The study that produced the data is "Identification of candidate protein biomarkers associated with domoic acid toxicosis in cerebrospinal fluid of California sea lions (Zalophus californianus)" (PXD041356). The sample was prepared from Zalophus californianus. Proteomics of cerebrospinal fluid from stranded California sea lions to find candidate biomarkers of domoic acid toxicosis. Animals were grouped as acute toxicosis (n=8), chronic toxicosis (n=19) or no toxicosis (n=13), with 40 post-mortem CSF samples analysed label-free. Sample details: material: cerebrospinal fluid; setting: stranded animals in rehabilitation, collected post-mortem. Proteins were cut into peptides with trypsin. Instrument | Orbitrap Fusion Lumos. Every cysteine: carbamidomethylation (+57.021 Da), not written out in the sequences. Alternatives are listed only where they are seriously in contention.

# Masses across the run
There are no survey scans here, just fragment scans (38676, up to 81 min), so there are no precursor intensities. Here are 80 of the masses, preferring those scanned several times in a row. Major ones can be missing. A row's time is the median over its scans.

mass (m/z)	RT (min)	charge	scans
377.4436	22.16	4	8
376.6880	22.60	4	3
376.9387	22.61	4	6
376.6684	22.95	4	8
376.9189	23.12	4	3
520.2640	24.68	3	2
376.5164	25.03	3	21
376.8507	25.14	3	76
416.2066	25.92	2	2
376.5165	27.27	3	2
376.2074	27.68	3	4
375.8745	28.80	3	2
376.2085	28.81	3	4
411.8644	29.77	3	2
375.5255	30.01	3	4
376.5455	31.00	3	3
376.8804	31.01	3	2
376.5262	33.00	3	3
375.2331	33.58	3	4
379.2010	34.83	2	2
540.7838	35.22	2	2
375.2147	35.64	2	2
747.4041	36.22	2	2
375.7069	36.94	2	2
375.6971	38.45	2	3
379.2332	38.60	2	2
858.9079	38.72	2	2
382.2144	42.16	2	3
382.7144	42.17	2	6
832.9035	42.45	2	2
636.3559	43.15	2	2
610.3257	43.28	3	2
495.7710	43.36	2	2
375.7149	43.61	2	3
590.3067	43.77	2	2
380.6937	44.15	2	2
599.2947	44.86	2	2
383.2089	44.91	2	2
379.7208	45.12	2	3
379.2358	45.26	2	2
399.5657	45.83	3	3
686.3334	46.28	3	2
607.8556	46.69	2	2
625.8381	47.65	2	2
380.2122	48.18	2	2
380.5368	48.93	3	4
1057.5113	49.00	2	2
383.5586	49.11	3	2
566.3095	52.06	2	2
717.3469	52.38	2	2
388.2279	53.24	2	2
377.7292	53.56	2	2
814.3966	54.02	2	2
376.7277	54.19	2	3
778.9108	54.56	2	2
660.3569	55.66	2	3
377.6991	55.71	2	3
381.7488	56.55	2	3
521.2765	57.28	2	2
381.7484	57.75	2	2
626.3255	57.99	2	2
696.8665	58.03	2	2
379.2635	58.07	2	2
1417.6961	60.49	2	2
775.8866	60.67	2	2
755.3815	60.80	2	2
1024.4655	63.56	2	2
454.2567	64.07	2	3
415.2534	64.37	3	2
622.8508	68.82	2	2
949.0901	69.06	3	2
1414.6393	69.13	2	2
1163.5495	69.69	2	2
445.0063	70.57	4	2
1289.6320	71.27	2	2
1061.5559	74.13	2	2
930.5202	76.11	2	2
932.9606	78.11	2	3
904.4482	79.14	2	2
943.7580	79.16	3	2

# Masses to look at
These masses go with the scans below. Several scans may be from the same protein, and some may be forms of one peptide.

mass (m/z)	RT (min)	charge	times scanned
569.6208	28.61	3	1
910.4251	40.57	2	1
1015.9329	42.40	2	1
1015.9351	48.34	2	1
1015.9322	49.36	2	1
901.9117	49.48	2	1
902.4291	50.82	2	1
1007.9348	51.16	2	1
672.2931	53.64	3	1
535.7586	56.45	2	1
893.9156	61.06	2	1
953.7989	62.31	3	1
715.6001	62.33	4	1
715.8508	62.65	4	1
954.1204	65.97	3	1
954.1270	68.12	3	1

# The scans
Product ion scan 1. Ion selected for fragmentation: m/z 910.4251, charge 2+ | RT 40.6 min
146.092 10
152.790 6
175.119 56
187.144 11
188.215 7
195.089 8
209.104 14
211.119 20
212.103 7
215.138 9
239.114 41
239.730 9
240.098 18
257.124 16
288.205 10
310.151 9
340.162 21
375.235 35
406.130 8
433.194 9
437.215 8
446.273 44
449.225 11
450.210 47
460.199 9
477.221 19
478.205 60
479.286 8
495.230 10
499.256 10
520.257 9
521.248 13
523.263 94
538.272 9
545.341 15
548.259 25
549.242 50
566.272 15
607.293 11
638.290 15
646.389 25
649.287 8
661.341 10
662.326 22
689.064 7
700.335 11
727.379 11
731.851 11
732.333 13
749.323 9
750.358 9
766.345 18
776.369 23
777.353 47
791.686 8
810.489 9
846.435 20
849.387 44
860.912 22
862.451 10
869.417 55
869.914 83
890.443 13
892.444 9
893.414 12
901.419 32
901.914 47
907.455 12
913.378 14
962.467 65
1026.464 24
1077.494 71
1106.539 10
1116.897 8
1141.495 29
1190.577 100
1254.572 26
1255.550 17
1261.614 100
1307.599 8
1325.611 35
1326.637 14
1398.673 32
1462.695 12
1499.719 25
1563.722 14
First choice: QQTHALDIM[Oxidation]QDSFNR
Match confidence: 0.99
From: Clusterin (CLU, A0A6J2DAG9)
Annotated peaks: y1 at 175.119 | int(HA) at 209.104 | b2-H2O at 239.114 | b2-NH3 at 240.098 | b2 at 257.124 | int(THA) at 310.151 | b3-H2O at 340.162 | int(HALD) at 437.215 | b4-H2O at 477.221 | b4-NH3 at 478.205 | b4 at 495.230 | y4 at 523.263 | a5 at 538.272 | b5-H2O at 548.259 | b5-NH3 at 549.242 | b5 at 566.272 | y5 at 638.290 | b11++ at 649.287 | b6-H2O at 661.341 | b6-NH3 at 662.326 | y6-NH3 at 749.323 | y6 at 766.345 | b7-H2O at 776.369 | b7-NH3 at 777.353 | y7-CH4SO at 849.387 | b8-NH3 at 890.443 | precursor-H2O++ at 901.419 | precursor-NH3++ at 901.914 | b8 at 907.455 | y7 at 913.378 | y8-CH4SO at 962.467 | y8 at 1026.464 | y9-CH4SO at 1077.494 | y9 at 1141.495 | y10-CH4SO at 1190.577 | y10 at 1254.572 | y11-CH4SO at 1261.614 | y11-H2O at 1307.599 | y11 at 1325.611 | y12-CH4SO at 1398.673 | y13-CH4SO at 1499.719 | y13 at 1563.722

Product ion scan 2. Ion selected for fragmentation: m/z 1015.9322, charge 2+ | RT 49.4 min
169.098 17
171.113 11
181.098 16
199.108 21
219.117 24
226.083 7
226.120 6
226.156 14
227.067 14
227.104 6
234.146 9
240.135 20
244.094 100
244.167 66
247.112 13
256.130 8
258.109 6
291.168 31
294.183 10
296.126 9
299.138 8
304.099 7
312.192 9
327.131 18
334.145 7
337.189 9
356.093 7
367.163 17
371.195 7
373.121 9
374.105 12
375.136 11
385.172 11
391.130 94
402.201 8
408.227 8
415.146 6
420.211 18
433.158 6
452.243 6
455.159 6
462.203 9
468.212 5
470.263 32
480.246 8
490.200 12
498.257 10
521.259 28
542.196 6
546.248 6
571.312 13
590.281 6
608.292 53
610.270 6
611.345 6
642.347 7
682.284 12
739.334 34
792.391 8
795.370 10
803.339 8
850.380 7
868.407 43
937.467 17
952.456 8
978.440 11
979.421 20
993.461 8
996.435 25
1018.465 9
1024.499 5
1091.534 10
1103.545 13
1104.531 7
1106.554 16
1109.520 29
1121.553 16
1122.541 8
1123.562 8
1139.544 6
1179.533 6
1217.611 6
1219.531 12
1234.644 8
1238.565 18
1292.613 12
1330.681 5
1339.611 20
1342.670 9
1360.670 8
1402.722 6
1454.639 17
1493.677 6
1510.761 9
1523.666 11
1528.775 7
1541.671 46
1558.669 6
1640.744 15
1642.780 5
First choice: DQM[Oxidation]VSDTELQEMSTEGSK
Match confidence: 0.99
From: Clusterin (CLU, A0A6J2DAG9)
Annotated peaks: int(M[Oxidation]V-CO) at 219.117 | b2-H2O at 226.083 | b2-NH3 at 227.067 | y2 at 234.146 | b2 at 244.094 | int(M[Oxidation]V) at 247.112 | int(QE) at 258.109 | y3 at 291.168 | b3-CH4SO at 327.131 | int(M[Oxidation]VS) at 334.145 | int(ELQ) at 371.195 | b3-H2O at 373.121 | b3-NH3 at 374.105 | b3 at 391.130 | y4-H2O at 402.201 | y4 at 420.211 | int(SDTE) at 433.158 | a4 at 462.203 | b4 at 490.200 | y5 at 521.259 | y6-H2O at 590.281 | y6 at 608.292 | y7 at 739.334 | y9 at 996.435 | y10 at 1109.520 | y11 at 1238.565 | y12 at 1339.611 | y13 at 1454.639 | y14-H2O at 1523.666 | y14 at 1541.671 | y15 at 1640.744

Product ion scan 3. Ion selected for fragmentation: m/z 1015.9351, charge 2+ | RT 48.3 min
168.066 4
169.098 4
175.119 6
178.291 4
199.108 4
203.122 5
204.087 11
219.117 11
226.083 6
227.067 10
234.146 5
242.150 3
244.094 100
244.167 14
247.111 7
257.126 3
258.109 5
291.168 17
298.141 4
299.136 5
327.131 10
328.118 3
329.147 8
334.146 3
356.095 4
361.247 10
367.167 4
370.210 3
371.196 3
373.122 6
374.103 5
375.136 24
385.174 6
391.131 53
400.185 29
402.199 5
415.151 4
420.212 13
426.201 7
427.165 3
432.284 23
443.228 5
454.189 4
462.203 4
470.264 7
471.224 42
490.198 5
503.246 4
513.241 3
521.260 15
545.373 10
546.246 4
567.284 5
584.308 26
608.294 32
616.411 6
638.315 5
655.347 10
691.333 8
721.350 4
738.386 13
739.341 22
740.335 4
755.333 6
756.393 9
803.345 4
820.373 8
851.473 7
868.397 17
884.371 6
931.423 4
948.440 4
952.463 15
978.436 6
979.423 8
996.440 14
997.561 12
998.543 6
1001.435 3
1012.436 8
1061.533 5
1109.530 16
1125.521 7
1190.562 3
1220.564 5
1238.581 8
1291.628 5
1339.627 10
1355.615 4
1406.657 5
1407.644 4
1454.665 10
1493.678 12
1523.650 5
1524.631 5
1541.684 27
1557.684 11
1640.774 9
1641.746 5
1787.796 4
The same precursor as scan 2. The peaks in common include that scan's y7, y9, y10, y11, y12, y13, y14 and y15.
First choice: DQM[Oxidation]VSDTELQEMSTEGSK
Match confidence: 0.99
From: Clusterin (CLU, A0A6J2DAG9)
Annotated peaks: int(M[Oxidation]V-CO) at 219.117 | b2-H2O at 226.083 | b2-NH3 at 227.067 | y2 at 234.146 | int(LQ) at 242.150 | b2 at 244.094 | int(M[Oxidation]V) at 247.111 | int(QE) at 258.109 | y3 at 291.168 | b3-CH4SO at 327.131 | int(M[Oxidation]VS) at 334.146 | int(ELQ) at 371.196 | b3-H2O at 373.122 | b3-NH3 at 374.103 | b3 at 391.131 | y4-H2O at 402.199 | y4 at 420.212 | b4-CH4SO at 426.201 | a4 at 462.203 | b4 at 490.198 | y5-H2O at 503.246 | y5 at 521.260 | y10-H2O++ at 546.246 | y6 at 608.294 | y7 at 739.341 | y8 at 868.397 | y9-H2O at 978.436 | y9-NH3 at 979.423 | y9 at 996.440 | y10 at 1109.530 | y11-H2O at 1220.564 | y11 at 1238.581 | y12 at 1339.627 | y13 at 1454.665 | y14-H2O at 1523.650 | y14-NH3 at 1524.631 | y14 at 1541.684 | y15 at 1640.774 | y16 at 1787.796

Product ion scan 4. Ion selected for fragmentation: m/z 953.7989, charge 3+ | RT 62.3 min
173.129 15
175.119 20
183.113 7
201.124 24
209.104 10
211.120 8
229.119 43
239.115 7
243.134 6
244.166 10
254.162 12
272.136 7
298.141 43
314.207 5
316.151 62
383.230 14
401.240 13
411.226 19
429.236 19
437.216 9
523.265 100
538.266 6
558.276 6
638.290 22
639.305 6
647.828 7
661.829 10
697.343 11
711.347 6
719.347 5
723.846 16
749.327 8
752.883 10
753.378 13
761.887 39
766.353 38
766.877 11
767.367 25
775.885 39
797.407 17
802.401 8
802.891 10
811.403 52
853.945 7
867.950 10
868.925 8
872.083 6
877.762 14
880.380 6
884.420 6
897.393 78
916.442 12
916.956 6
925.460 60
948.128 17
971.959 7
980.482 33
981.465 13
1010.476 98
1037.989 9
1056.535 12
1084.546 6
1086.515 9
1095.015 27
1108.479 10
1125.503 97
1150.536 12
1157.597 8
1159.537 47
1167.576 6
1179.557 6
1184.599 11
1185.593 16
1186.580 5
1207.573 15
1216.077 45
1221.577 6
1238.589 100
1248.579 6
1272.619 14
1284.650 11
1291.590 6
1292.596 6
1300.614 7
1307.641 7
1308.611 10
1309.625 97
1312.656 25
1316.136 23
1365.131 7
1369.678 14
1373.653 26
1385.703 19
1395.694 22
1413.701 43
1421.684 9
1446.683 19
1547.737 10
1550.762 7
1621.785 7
Compared with scan 1, the neutral mass is about 1039.54 Da heavier. Recurring here: that scan's y1, y4, y5 and y6.
First choice: IDSLLENDRQQTHALDIMQDSFNR
Match confidence: 0.99
From: Clusterin (CLU, A0A6J2DAG9)
Annotated peaks: y1 at 175.119 | a2 at 201.124 | int(HA) at 209.104 | int(TH-CO) at 211.120 | b2 at 229.119 | int(TH) at 239.115 | int(LE) at 243.134 | y2-NH3 at 272.136 | b3-H2O at 298.141 | int(SLL) at 314.207 | b3 at 316.151 | a4 at 401.240 | b4-H2O at 411.226 | b4 at 429.236 | int(HALD) at 437.216 | y4 at 523.265 | y5 at 638.290 | b11-H2O++ at 647.828 | y12++ at 723.846 | y6-NH3 at 749.327 | y6 at 766.353 | b13-H2O++ at 766.877 | b13-NH3++ at 767.367 | b13++ at 775.885 | b14-H2O++ at 802.401 | b14-NH3++ at 802.891 | b14++ at 811.403 | b15++ at 867.950 | y22+++ at 877.762 | y7 at 897.393 | b16++ at 925.460 | precursor-NH3+++ at 948.128 | y16-NH3++ at 971.959 | y16++ at 980.482 | y8 at 1010.476 | y17++ at 1037.989 | b9 at 1056.535 | y18++ at 1095.015 | y9-NH3 at 1108.479 | y9 at 1125.503 | y19-H2O++ at 1150.536 | y19++ at 1159.537 | b10-NH3 at 1167.576 | b10 at 1184.599 | b10 isotope at 1185.593 | y20-NH3++ at 1207.573 | y20++ at 1216.077 | y10 at 1238.589 | y21++ at 1272.619 | y11-NH3 at 1292.596 | y11 at 1309.625 | b11 at 1312.656 | y22++ at 1316.136 | y23-NH3++ at 1365.131 | y23++ at 1373.653 | a12 at 1385.703 | b12-H2O at 1395.694 | b12 at 1413.701 | y12 at 1446.683 | y13 at 1547.737 | b13 at 1550.762 | b14 at 1621.785

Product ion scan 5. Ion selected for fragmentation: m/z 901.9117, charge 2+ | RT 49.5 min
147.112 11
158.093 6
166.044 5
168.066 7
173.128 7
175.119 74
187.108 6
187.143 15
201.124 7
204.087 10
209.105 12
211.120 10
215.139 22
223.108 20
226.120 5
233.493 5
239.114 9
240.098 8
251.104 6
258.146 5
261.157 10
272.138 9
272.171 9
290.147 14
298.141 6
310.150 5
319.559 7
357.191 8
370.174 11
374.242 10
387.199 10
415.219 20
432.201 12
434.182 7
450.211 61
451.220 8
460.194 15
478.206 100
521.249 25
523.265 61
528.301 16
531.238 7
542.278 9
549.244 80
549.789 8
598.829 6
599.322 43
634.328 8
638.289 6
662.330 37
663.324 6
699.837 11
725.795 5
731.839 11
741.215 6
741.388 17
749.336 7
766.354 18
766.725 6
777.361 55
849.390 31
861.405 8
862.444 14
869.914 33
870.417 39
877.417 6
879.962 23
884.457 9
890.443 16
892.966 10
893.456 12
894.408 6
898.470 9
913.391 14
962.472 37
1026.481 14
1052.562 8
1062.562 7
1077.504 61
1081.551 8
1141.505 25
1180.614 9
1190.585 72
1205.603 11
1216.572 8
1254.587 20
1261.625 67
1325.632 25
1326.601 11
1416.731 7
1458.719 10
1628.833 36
Against scan 1, this peptide measures about 17.03 Da lighter. Recurring here: scan 1's y4, y5, y6, y7, y8, y9, y10 and y11. Shifted by that mass: that scan's b2 to 240.098, b4 to 478.206, b5 to 549.244, b8 to 890.443.
First choice: [Gln->pyro-Glu]-QQTHALDIM[Oxidation]QDSFNR
Match confidence: 0.99
From: Clusterin (CLU, A0A6J2DAG9)
Annotated peaks: y1-NH3 at 158.093 | y1 at 175.119 | b2 at 240.098 | y2-NH3 at 272.138 | a4 at 450.211 | b4-H2O at 460.194 | b4 at 478.206 | a5 at 521.249 | y4 at 523.265 | b5-H2O at 531.238 | b5 at 549.244 | y5 at 638.289 | b6 at 662.330 | y11++ at 663.324 | y12++ at 731.839 | y6-NH3 at 749.336 | y6 at 766.354 | b7 at 777.361 | y7-CH4SO at 849.390 | a8 at 862.444 | precursor-CH4SO++ at 869.914 | precursor-CH4SO++ isotope at 870.417 | b8 at 890.443 | y7 at 913.391 | y8-CH4SO at 962.472 | y8 at 1026.481 | y9-CH4SO at 1077.504 | y9 at 1141.505 | y10-CH4SO at 1190.585 | b11-CH4SO at 1216.572 | y10 at 1254.587 | y11-CH4SO at 1261.625 | y11 at 1325.632

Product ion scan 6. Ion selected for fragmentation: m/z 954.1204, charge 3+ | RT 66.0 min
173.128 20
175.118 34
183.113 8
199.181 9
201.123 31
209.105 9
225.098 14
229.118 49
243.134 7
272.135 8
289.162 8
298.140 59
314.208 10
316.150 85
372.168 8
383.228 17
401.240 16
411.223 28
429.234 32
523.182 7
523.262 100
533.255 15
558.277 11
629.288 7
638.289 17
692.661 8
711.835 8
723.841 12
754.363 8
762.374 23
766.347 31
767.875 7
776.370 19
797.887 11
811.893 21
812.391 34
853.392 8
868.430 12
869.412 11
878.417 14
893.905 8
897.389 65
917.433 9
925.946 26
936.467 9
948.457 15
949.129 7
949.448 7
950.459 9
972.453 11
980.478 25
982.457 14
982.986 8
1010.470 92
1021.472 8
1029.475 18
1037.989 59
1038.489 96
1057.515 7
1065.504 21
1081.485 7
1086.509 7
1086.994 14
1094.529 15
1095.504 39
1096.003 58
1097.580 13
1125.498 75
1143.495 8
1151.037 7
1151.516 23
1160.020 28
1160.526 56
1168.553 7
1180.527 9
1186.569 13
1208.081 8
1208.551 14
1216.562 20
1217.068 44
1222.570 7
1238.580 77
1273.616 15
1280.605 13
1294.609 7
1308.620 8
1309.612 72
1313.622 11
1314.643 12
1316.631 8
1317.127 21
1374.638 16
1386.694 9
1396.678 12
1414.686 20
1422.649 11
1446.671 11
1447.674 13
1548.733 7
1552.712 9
Relative to scan 4, this peptide measures about 0.96 Da heavier. The peaks in common include scan 4's y8, y9, y10, y11, y12, y12++, y16++ and y17++. Shifted by that mass, divided by the ion's charge: that scan's b9 to 1057.515, b11 to 1313.622, b12 to 1414.686, b13++ to 776.370, b14++ to 811.893.
First choice: IDSLLEN[Deamidated]DRQQTHALDIMQDSFNR
Match confidence: 0.99
From: Clusterin (CLU, A0A6J2DAG9)
Annotated peaks: y1 at 175.118 | a2 at 201.123 | int(HA) at 209.105 | b2 at 229.118 | int(LE) at 243.134 | y2-NH3 at 272.135 | y2 at 289.162 | b3-H2O at 298.140 | int(SLL) at 314.208 | b3 at 316.150 | a4 at 401.240 | b4-H2O at 411.223 | b4 at 429.234 | y4 at 523.262 | y5 at 638.289 | y12++ at 723.841 | y6 at 766.347 | b13++ at 776.370 | b14++ at 811.893 | b14++ isotope at 812.391 | b15++ at 868.430 | y15-NH3++ at 893.905 | y7 at 897.389 | b16-NH3++ at 917.433 | b16++ at 925.946 | precursor-NH3+++ at 948.457 | y16++ at 980.478 | y8 at 1010.470 | y17-NH3++ at 1029.475 | y17++ at 1037.989 | y17++ isotope at 1038.489 | b9 at 1057.515 | y18-H2O++ at 1086.509 | y18-NH3++ at 1086.994 | y18++ at 1095.504 | y18++ isotope at 1096.003 | y9 at 1125.498 | y19-NH3++ at 1151.516 | y19++ at 1160.020 | y19++ isotope at 1160.526 | b10-NH3 at 1168.553 | y20++ at 1216.562 | y20++ isotope at 1217.068 | y10 at 1238.580 | y11 at 1309.612 | b11 at 1313.622 | y22++ at 1316.631 | y22++ isotope at 1317.127 | b12-H2O at 1396.678 | b12 at 1414.686 | y12 at 1446.671 | y12 isotope at 1447.674

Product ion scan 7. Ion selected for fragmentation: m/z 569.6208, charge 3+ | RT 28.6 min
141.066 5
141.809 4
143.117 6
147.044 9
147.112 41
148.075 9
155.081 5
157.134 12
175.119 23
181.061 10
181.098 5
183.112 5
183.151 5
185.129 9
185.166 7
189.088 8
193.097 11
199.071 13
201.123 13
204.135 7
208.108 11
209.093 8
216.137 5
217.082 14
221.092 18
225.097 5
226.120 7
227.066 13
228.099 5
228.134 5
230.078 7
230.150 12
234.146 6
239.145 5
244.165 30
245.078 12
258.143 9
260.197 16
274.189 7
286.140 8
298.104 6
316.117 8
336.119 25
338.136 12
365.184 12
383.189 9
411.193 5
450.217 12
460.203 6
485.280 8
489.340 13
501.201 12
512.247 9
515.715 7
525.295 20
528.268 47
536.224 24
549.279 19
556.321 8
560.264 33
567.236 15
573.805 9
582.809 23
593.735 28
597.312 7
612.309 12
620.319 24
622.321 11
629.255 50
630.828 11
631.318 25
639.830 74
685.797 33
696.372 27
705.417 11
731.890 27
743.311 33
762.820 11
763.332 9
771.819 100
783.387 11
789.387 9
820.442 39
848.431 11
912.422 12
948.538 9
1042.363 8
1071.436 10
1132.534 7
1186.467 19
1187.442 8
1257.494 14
First choice: EDALNDTKDSETKLK
Match confidence: 0.99
From: Clusterin (CLU, A0A6J2DAG9)
Annotated peaks: y1 at 147.112 | a2 at 217.082 | b2-H2O at 227.066 | b2 at 245.078 | y2 at 260.197 | b3-H2O at 298.104 | b3 at 316.117 | int(DTKD) at 460.203 | y4 at 489.340 | y9++ at 525.295 | y10-H2O++ at 573.805 | y10++ at 582.809 | y11-H2O++ at 630.828 | y11-NH3++ at 631.318 | y11++ at 639.830 | y12++ at 696.372 | y6 at 705.417 | y13++ at 731.890 | y7 at 820.442 | y8 at 948.538

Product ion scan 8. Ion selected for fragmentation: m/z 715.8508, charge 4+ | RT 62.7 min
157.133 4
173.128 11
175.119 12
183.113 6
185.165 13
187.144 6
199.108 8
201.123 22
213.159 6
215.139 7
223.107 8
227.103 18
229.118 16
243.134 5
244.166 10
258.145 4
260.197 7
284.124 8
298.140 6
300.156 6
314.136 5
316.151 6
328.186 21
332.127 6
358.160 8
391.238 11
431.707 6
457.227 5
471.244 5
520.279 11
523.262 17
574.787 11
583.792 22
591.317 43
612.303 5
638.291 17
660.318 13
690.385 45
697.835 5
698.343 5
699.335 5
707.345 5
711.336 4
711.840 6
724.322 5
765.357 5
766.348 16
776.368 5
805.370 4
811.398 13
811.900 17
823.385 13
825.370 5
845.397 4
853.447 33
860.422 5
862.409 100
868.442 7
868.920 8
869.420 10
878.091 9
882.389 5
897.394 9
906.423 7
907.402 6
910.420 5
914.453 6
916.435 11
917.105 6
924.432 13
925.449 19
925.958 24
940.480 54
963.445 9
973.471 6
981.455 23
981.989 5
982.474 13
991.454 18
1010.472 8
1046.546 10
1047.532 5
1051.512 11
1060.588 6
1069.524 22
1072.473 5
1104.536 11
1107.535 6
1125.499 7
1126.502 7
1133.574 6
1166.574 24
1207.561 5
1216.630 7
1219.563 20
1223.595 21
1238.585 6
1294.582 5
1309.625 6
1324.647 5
First choice: IDSLLENDRQQTHALDIMQDSFNR as its M+1 isotope
Match confidence: 0.95
From: Clusterin (CLU, A0A6J2DAG9)
Annotated peaks: y1 at 175.119 | a2 at 201.123 | b2 at 229.118 | b3-H2O at 298.140 | int(ALD) at 300.156 | b3 at 316.151 | y4 at 523.262 | b10-H2O++ at 583.792 | y5 at 638.291 | b12-H2O++ at 698.343 | b12++ at 707.345 | precursor-NH3++++ at 711.336 | y13-H2O++ at 765.357 | y6 at 766.348 | b14++ at 811.398 | b14++ isotope at 811.900 | y7 at 897.394 | b16++ at 925.449 | b16++ isotope at 925.958 | b17-NH3++ at 973.471 | b17++ at 981.989 | y8 at 1010.472 | b18++ at 1047.532 | y9 at 1125.499 | y9 isotope at 1126.502 | b10-H2O at 1166.574 | y20-NH3++ at 1207.561 | y10 at 1238.585 | y11 at 1309.625

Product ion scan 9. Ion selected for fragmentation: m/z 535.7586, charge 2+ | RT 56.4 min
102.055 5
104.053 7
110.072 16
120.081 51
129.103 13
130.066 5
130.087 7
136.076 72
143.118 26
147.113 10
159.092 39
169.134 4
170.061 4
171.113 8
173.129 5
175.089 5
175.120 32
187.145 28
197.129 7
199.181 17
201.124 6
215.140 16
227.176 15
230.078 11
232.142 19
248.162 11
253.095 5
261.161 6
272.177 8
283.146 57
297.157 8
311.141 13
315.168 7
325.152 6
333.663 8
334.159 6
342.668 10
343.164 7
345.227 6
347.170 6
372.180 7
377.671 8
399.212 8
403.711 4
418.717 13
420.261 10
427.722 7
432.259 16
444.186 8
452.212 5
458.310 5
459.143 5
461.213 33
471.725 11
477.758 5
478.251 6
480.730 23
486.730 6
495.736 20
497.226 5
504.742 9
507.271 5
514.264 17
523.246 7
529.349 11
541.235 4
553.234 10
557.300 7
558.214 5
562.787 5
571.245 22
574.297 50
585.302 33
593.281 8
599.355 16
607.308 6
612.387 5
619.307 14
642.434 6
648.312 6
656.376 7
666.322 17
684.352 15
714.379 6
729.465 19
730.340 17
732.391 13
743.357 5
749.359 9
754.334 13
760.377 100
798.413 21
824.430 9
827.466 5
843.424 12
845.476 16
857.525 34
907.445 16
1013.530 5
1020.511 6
First choice: YFWINGDR
Match confidence: 0.99
From: Clusterin (CLU, A0A6J2DAG9)
Annotated peaks: imm F at 120.081 | imm Y at 136.076 | imm W at 159.092 | y1 at 175.120 | a2 at 283.146 | b2 at 311.141 | y3 at 347.170 | y6-NH3++ at 372.180 | y4-NH3 at 444.186 | y4 at 461.213 | b3 at 497.226 | y5 at 574.297 | y6-NH3 at 743.357 | y6 at 760.377 | y7 at 907.445

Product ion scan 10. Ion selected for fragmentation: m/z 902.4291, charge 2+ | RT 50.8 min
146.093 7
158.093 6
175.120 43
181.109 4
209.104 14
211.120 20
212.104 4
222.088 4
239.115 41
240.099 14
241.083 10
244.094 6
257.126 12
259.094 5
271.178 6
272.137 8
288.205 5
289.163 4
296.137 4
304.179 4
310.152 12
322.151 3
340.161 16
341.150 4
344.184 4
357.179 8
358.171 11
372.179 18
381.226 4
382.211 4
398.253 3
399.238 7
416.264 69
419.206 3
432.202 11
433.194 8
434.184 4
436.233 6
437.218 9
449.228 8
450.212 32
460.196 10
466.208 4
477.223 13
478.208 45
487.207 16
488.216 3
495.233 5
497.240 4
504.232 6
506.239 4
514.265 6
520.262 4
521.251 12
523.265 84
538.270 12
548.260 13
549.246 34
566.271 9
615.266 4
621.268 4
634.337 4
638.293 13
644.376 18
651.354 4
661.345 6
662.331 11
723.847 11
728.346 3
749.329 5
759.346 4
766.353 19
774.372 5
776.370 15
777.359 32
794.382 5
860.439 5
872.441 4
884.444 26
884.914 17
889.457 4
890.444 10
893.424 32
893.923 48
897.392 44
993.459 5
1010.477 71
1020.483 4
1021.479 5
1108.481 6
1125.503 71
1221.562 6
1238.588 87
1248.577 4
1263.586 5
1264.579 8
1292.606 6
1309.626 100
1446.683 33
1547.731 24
Relative to scan 1, the neutral mass is about 15.99 Da lighter. Shared peaks include that scan's b2, b4, b5, y1, y4, y5 and y6. Shifted by that mass: scan 1's y7 to 897.392, y8 to 1010.477, y9 to 1125.503, y10 to 1238.588, y11 to 1309.626.
First choice: QQTHALDIMQDSFNR
Match confidence: 0.99
From: Clusterin (CLU, A0A6J2DAG9)
Annotated peaks: y1-NH3 at 158.093 | y1 at 175.120 | int(HA-CO) at 181.109 | int(HA) at 209.104 | b2-H2O at 239.115 | b2-NH3 at 240.099 | int(QD) at 244.094 | b2 at 257.126 | y2-NH3 at 272.137 | y2 at 289.163 | int(THA) at 310.152 | b3-H2O at 340.161 | b3-NH3 at 341.150 | b3 at 358.171 | y3-NH3 at 419.206 | y3 at 436.233 | int(HALD) at 437.218 | b4-H2O at 477.223 | b4-NH3 at 478.208 | int(DIMQ) at 488.216 | b4 at 495.233 | y4-NH3 at 506.239 | y4 at 523.265 | b5-H2O at 548.260 | b5-NH3 at 549.246 | b5 at 566.271 | y5-NH3 at 621.268 | y5 at 638.293 | b6-H2O at 661.345 | b6-NH3 at 662.331 | y12++ at 723.847 | y6-NH3 at 749.329 | y6 at 766.353 | y13++ at 774.372 | b7-H2O at 776.370 | b7-NH3 at 777.359 | b7 at 794.382 | b8-H2O at 889.457 | b8-NH3 at 890.444 | precursor-H2O++ at 893.424 | precursor-NH3++ at 893.923 | y7 at 897.392 | y8-NH3 at 993.459 | y8 at 1010.477 | b9-NH3 at 1021.479 | y9-NH3 at 1108.481 | y9 at 1125.503 | y10-NH3 at 1221.562 | y10 at 1238.588 | b11-H2O at 1263.586 | b11-NH3 at 1264.579 | y11-NH3 at 1292.606 | y11 at 1309.626 | y12 at 1446.683 | y13 at 1547.731

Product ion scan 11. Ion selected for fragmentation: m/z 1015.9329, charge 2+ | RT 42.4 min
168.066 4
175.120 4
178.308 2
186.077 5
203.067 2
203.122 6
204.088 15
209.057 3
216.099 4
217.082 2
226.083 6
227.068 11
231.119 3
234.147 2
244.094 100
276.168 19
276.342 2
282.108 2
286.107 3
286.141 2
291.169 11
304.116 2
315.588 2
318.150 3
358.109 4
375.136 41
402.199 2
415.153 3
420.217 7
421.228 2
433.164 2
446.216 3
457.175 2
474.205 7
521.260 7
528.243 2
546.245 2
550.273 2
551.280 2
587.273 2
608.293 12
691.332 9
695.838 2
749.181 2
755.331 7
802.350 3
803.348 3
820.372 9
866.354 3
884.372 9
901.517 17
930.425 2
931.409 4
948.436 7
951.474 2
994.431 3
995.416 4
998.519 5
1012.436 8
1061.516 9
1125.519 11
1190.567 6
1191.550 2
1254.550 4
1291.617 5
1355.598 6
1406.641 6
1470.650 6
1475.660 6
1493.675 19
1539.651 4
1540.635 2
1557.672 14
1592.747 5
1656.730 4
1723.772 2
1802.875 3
Same precursor as scan 2, but 7 min earlier. A modification may sit on another residue here, which would move the fragments between the two sites. The peaks in common include that scan's b2, y2, y3, y4, y5 and y6.
First choice: DQMVSDTELQEM[Oxidation]STEGSK
Match confidence: 0.99
From: Clusterin (CLU, A0A6J2DAG9)
Annotated peaks: int(SD) at 203.067 | int(MV-CO) at 203.122 | a2 at 216.099 | int(DT) at 217.082 | b2-H2O at 226.083 | b2-NH3 at 227.068 | int(MV) at 231.119 | y2 at 234.147 | b2 at 244.094 | int(SDT-H2O) at 286.107 | y3 at 291.169 | int(SDT) at 304.116 | int(MVS) at 318.150 | b3-NH3 at 358.109 | b3 at 375.136 | y4-H2O at 402.199 | y4 at 420.217 | b4-NH3 at 457.175 | b4 at 474.205 | y5 at 521.260 | y6 at 608.293 | y7-CH4SO at 691.332 | y7 at 755.331 | y8-CH4SO at 820.372 | y8-H2O at 866.354 | y8 at 884.372 | y9-CH4SO at 948.436 | y9-H2O at 994.431 | y9-NH3 at 995.416 | y9 at 1012.436 | y10-CH4SO at 1061.516 | y10 at 1125.519 | y11-CH4SO at 1190.567 | y11 at 1254.550 | y12-CH4SO at 1291.617 | y12 at 1355.598 | y13-CH4SO at 1406.641 | y13 at 1470.650 | y14-CH4SO at 1493.675 | y14-H2O at 1539.651 | y14-NH3 at 1540.635 | y14 at 1557.672 | y15-CH4SO at 1592.747 | y15 at 1656.730 | y16-CH4SO at 1723.772

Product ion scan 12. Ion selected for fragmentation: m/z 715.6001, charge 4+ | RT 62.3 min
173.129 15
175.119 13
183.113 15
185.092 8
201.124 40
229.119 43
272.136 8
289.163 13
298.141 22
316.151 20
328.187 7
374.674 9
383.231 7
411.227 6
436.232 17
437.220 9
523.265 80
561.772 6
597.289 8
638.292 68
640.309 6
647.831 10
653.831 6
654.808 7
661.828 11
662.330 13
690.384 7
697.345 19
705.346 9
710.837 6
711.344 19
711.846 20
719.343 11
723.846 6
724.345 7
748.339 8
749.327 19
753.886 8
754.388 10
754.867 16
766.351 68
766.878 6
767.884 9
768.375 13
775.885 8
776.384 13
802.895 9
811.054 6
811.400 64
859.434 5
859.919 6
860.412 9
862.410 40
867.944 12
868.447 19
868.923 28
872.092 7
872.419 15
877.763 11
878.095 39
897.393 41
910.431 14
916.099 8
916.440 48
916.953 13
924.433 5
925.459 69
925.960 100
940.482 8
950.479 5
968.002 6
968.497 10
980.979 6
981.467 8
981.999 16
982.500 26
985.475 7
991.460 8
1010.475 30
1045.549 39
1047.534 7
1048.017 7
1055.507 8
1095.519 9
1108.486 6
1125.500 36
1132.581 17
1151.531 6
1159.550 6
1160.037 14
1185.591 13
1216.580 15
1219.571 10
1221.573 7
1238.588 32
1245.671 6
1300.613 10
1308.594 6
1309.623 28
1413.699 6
The same neutral mass as scan 4, at another charge and at about the same time. Recurring here: scan 4's y6, y7, y8, y9, y10, y11, y12++ and y22+++.
First choice: IDSLLENDRQQTHALDIMQDSFNR
Match confidence: 0.99
From: Clusterin (CLU, A0A6J2DAG9)
Annotated peaks: y1 at 175.119 | a2 at 201.124 | b2 at 229.119 | y2-NH3 at 272.136 | y2 at 289.163 | b3-H2O at 298.141 | b3 at 316.151 | y6-H2O++ at 374.674 | b4-H2O at 411.227 | y3 at 436.232 | y4 at 523.265 | y5 at 638.292 | b11-H2O++ at 647.831 | precursor-NH3++++ at 711.344 | y12++ at 723.846 | y12++ isotope at 724.345 | y6-H2O at 748.339 | y6-NH3 at 749.327 | y6 at 766.351 | b13-H2O++ at 766.878 | b7-NH3 at 768.375 | b13++ at 775.885 | b13++ isotope at 776.384 | b14-NH3++ at 802.895 | y20+++ at 811.054 | b14++ at 811.400 | b15-NH3++ at 859.434 | b15++ at 867.944 | b15++ isotope at 868.447 | y22+++ at 877.763 | y7 at 897.393 | y23+++ at 916.099 | b16-NH3++ at 916.953 | b16++ at 925.459 | b16++ isotope at 925.960 | b17++ at 981.999 | b17++ isotope at 982.500 | y8 at 1010.475 | y9-NH3 at 1108.486 | y9 at 1125.500 | y10 at 1238.588 | y11 at 1309.623 | b12 at 1413.699

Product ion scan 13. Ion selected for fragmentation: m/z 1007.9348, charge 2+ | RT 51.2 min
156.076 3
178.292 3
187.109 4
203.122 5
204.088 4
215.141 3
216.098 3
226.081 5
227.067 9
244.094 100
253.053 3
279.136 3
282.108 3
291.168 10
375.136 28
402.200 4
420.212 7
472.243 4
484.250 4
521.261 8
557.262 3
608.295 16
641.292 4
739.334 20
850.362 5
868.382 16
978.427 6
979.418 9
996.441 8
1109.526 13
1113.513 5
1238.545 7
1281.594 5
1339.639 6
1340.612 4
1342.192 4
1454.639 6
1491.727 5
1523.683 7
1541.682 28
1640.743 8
Compared with scan 2, this peptide measures about 15.99 Da lighter. Recurring here: scan 2's y5, y6, y7, y9, y10, y13, y14 and y15. Shifted by that mass: that scan's b3 to 375.136.
First choice: DQMVSDTELQEMSTEGSK
Match confidence: 0.99
From: Clusterin (CLU, A0A6J2DAG9)
Annotated peaks: int(VS) at 187.109 | a2 at 216.098 | b2-H2O at 226.081 | b2-NH3 at 227.067 | b2 at 244.094 | y3 at 291.168 | b3 at 375.136 | y4-H2O at 402.200 | y4 at 420.212 | int(TELQ) at 472.243 | y5 at 521.261 | y6 at 608.295 | y7 at 739.334 | y8-H2O at 850.362 | y8 at 868.382 | y9-H2O at 978.427 | y9-NH3 at 979.418 | y9 at 996.441 | y10 at 1109.526 | y13 at 1454.639 | y14-H2O at 1523.683 | y14 at 1541.682 | y15 at 1640.743

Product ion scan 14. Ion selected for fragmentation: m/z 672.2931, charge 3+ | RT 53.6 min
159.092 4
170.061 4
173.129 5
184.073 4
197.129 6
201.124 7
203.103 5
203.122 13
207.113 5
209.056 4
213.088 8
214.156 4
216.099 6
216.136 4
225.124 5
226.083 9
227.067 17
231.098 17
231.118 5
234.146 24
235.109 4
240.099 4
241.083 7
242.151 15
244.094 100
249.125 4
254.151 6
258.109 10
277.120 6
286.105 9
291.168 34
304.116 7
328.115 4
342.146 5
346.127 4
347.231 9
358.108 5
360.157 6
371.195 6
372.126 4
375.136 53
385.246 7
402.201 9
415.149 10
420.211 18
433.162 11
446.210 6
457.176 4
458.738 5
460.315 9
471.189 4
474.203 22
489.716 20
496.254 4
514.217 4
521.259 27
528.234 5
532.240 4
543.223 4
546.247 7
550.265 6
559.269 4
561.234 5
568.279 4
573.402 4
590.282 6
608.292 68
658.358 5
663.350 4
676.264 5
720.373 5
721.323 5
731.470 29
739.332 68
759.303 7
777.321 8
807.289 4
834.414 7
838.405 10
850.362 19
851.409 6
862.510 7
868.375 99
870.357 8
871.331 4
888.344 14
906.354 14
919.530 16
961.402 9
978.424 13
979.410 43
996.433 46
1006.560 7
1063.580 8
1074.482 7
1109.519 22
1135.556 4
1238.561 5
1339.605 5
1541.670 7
Same neutral mass as scan 13, in a different charge state, but 2 min later. Recurring here: scan 13's y4, y5, y6, y7, y8, y9, y10 and y14.
First choice: DQMVSDTELQEMSTEGSK
Match confidence: 0.99
From: Clusterin (CLU, A0A6J2DAG9)
Annotated peaks: int(TE-CO) at 203.103 | int(MV-CO) at 203.122 | int(TE-H2O) at 213.088 | int(LQ-CO) at 214.156 | a2 at 216.099 | y2-H2O at 216.136 | b2-H2O at 226.083 | b2-NH3 at 227.067 | int(TE) at 231.098 | int(MV) at 231.118 | y2 at 234.146 | int(QE-H2O) at 240.099 | int(LQ) at 242.151 | b2 at 244.094 | int(QE) at 258.109 | int(SDT-H2O) at 286.105 | y3 at 291.168 | int(SDT) at 304.116 | int(DTE-H2O) at 328.115 | int(DTE) at 346.127 | b3-NH3 at 358.108 | int(ELQ) at 371.195 | b3 at 375.136 | y4-H2O at 402.201 | y4 at 420.211 | a4 at 446.210 | b4-NH3 at 457.176 | b4 at 474.203 | y9-H2O++ at 489.716 | y5 at 521.259 | b5-H2O at 543.223 | b5 at 561.234 | y6-H2O at 590.282 | y6 at 608.292 | b6 at 676.264 | y7-H2O at 721.323 | y7 at 739.332 | b7-H2O at 759.303 | y8-H2O at 850.362 | y8 at 868.375 | b8-H2O at 888.344 | b8 at 906.354 | y9-H2O at 978.424 | y9-NH3 at 979.410 | y9 at 996.433 | y10 at 1109.519 | y11 at 1238.561 | y12 at 1339.605 | y14 at 1541.670

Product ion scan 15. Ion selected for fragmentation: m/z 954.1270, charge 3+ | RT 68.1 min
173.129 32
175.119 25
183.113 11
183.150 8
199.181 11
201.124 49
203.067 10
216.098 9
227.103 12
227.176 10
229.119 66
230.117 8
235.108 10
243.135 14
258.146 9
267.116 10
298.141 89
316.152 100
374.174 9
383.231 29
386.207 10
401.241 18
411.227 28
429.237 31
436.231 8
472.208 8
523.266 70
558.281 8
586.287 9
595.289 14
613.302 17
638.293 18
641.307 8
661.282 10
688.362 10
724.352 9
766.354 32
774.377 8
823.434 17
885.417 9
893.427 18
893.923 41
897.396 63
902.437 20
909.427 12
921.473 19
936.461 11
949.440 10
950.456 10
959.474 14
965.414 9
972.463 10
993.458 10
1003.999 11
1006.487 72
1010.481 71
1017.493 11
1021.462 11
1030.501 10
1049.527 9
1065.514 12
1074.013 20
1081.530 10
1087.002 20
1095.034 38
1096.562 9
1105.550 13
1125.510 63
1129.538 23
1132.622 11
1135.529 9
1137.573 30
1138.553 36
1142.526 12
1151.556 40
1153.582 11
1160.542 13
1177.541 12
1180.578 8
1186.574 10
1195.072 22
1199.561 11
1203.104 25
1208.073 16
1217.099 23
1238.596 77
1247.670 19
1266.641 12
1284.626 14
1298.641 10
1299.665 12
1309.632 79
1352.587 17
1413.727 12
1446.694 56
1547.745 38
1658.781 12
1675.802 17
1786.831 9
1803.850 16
First choice: IDSLLENDRQQTHALDIMQDSFNR as its M+1 isotope
Match confidence: 0.95
From: Clusterin (CLU, A0A6J2DAG9)
Annotated peaks: y1 at 175.119 | int(LL-CO) at 199.181 | a2 at 201.124 | int(DS) at 203.067 | int(LL) at 227.176 | b2 at 229.119 | int(QT) at 230.117 | int(SF) at 235.108 | int(LE) at 243.135 | b3-H2O at 298.141 | b3 at 316.152 | a4 at 401.241 | b4-H2O at 411.227 | b4 at 429.237 | y3 at 436.231 | int(LEND) at 472.208 | y4 at 523.266 | y5 at 638.293 | y6 at 766.354 | y13++ at 774.377 | y15-H2O++ at 893.427 | y15-NH3++ at 893.923 | y7 at 897.396 | y15++ at 902.437 | y8-NH3 at 993.458 | y8 at 1010.481 | y18++ at 1095.034 | y9 at 1125.510 | b20-NH3++ at 1160.542 | y10 at 1238.596 | y11 at 1309.632 | b12 at 1413.727 | y12 at 1446.694 | y13 at 1547.745 | y14-NH3 at 1658.781 | y14 at 1675.802 | y15-NH3 at 1786.831 | y15 at 1803.850

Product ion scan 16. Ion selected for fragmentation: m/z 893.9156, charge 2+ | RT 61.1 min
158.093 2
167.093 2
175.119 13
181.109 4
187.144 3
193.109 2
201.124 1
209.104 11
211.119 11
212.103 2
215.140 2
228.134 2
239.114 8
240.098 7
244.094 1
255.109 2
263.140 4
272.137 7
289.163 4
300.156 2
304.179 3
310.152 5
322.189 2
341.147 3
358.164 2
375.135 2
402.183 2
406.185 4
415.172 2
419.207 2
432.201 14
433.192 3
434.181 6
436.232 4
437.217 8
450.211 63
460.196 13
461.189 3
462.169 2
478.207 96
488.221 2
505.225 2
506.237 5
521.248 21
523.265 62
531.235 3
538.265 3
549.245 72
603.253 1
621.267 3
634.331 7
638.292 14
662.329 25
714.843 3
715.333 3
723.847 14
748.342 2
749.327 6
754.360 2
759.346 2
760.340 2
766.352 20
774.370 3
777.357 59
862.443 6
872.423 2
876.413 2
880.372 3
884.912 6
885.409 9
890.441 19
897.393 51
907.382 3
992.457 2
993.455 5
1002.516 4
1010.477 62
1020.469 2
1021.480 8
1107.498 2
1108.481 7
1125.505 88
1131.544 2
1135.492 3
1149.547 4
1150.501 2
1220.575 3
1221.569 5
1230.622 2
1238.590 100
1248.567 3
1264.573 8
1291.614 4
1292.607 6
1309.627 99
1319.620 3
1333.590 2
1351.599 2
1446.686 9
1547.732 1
Relative to scan 5, this peptide measures about 15.99 Da lighter. Recurring here: that scan's b5, b6, b7, b8, y1, y4, y5 and y6. Moved by the same mass: that scan's y7 to 897.393, y8 to 1010.477, y9 to 1125.505, y10 to 1238.590, y11 to 1309.627.
First choice: [Gln->pyro-Glu]-QQTHALDIMQDSFNR
Match confidence: 0.99
From: Clusterin (CLU, A0A6J2DAG9)
Annotated peaks: y1-NH3 at 158.093 | y1 at 175.119 | int(HA-CO) at 181.109 | int(HA) at 209.104 | int(TH-CO) at 211.119 | a2 at 212.103 | int(TH) at 239.114 | b2 at 240.098 | int(QD) at 244.094 | y2-NH3 at 272.137 | y2 at 289.163 | int(ALD) at 300.156 | int(THA) at 310.152 | int(HAL) at 322.189 | b3 at 341.147 | int(MQD) at 375.135 | y3-NH3 at 419.207 | y3 at 436.232 | int(HALD) at 437.217 | a4 at 450.211 | b4-H2O at 460.196 | int(MQDS) at 462.169 | b4 at 478.207 | int(DIMQ) at 488.221 | y4-NH3 at 506.237 | a5 at 521.248 | y4 at 523.265 | b5-H2O at 531.235 | b5 at 549.245 | y5-NH3 at 621.267 | a6 at 634.331 | y5 at 638.292 | b6 at 662.329 | y12-H2O++ at 714.843 | y12-NH3++ at 715.333 | y12++ at 723.847 | y6-H2O at 748.342 | y6-NH3 at 749.327 | b7-H2O at 759.346 | y6 at 766.352 | y13++ at 774.370 | b7 at 777.357 | a8 at 862.443 | b8-H2O at 872.423 | y7-NH3 at 880.372 | precursor-H2O++ at 884.912 | precursor-NH3++ at 885.409 | b8 at 890.441 | y7 at 897.393 | y8-H2O at 992.457 | y8-NH3 at 993.455 | y8 at 1010.477 | b9 at 1021.480 | y9-H2O at 1107.498 | y9-NH3 at 1108.481 | y9 at 1125.505 | b10 at 1149.547 | y10-H2O at 1220.575 | y10-NH3 at 1221.569 | y10 at 1238.590 | b11 at 1264.573 | y11-H2O at 1291.614 | y11-NH3 at 1292.607 | y11 at 1309.627 | b12-H2O at 1333.590 | b12 at 1351.599 | y12 at 1446.686 | y13 at 1547.732

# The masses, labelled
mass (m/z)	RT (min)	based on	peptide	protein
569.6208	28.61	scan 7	EDALNDTKDSETKLK	CLU
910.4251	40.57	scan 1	QQTHALDIM[Oxidation]QDSFNR	CLU
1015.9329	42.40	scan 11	DQMVSDTELQEM[Oxidation]STEGSK	CLU
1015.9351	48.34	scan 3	DQM[Oxidation]VSDTELQEMSTEGSK	CLU
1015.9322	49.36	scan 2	DQM[Oxidation]VSDTELQEMSTEGSK	CLU
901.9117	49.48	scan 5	[Gln->pyro-Glu]-QQTHALDIM[Oxidation]QDSFNR	CLU
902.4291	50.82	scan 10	QQTHALDIMQDSFNR	CLU
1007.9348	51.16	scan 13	DQMVSDTELQEMSTEGSK	CLU
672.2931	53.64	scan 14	DQMVSDTELQEMSTEGSK	CLU
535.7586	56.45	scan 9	YFWINGDR	CLU
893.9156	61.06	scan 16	[Gln->pyro-Glu]-QQTHALDIMQDSFNR	CLU
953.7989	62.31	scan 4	IDSLLENDRQQTHALDIMQDSFNR	CLU
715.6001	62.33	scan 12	IDSLLENDRQQTHALDIMQDSFNR	CLU
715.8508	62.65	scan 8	IDSLLENDRQQTHALDIMQDSFNR as its M+1 isotope	CLU
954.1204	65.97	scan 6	IDSLLEN[Deamidated]DRQQTHALDIMQDSFNR	CLU
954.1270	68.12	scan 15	IDSLLENDRQQTHALDIMQDSFNR as its M+1 isotope	CLU

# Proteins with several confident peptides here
- Scans 1, 2, 3, 4, 5, 6, 7, 8, 9, 10, 11, 12, 13, 14, 15 and 16: 5 peptides of Clusterin (CLU, A0A6J2DAG9). These scans cover residues 22-39, 81-95 and 150-181 of its 444 residues.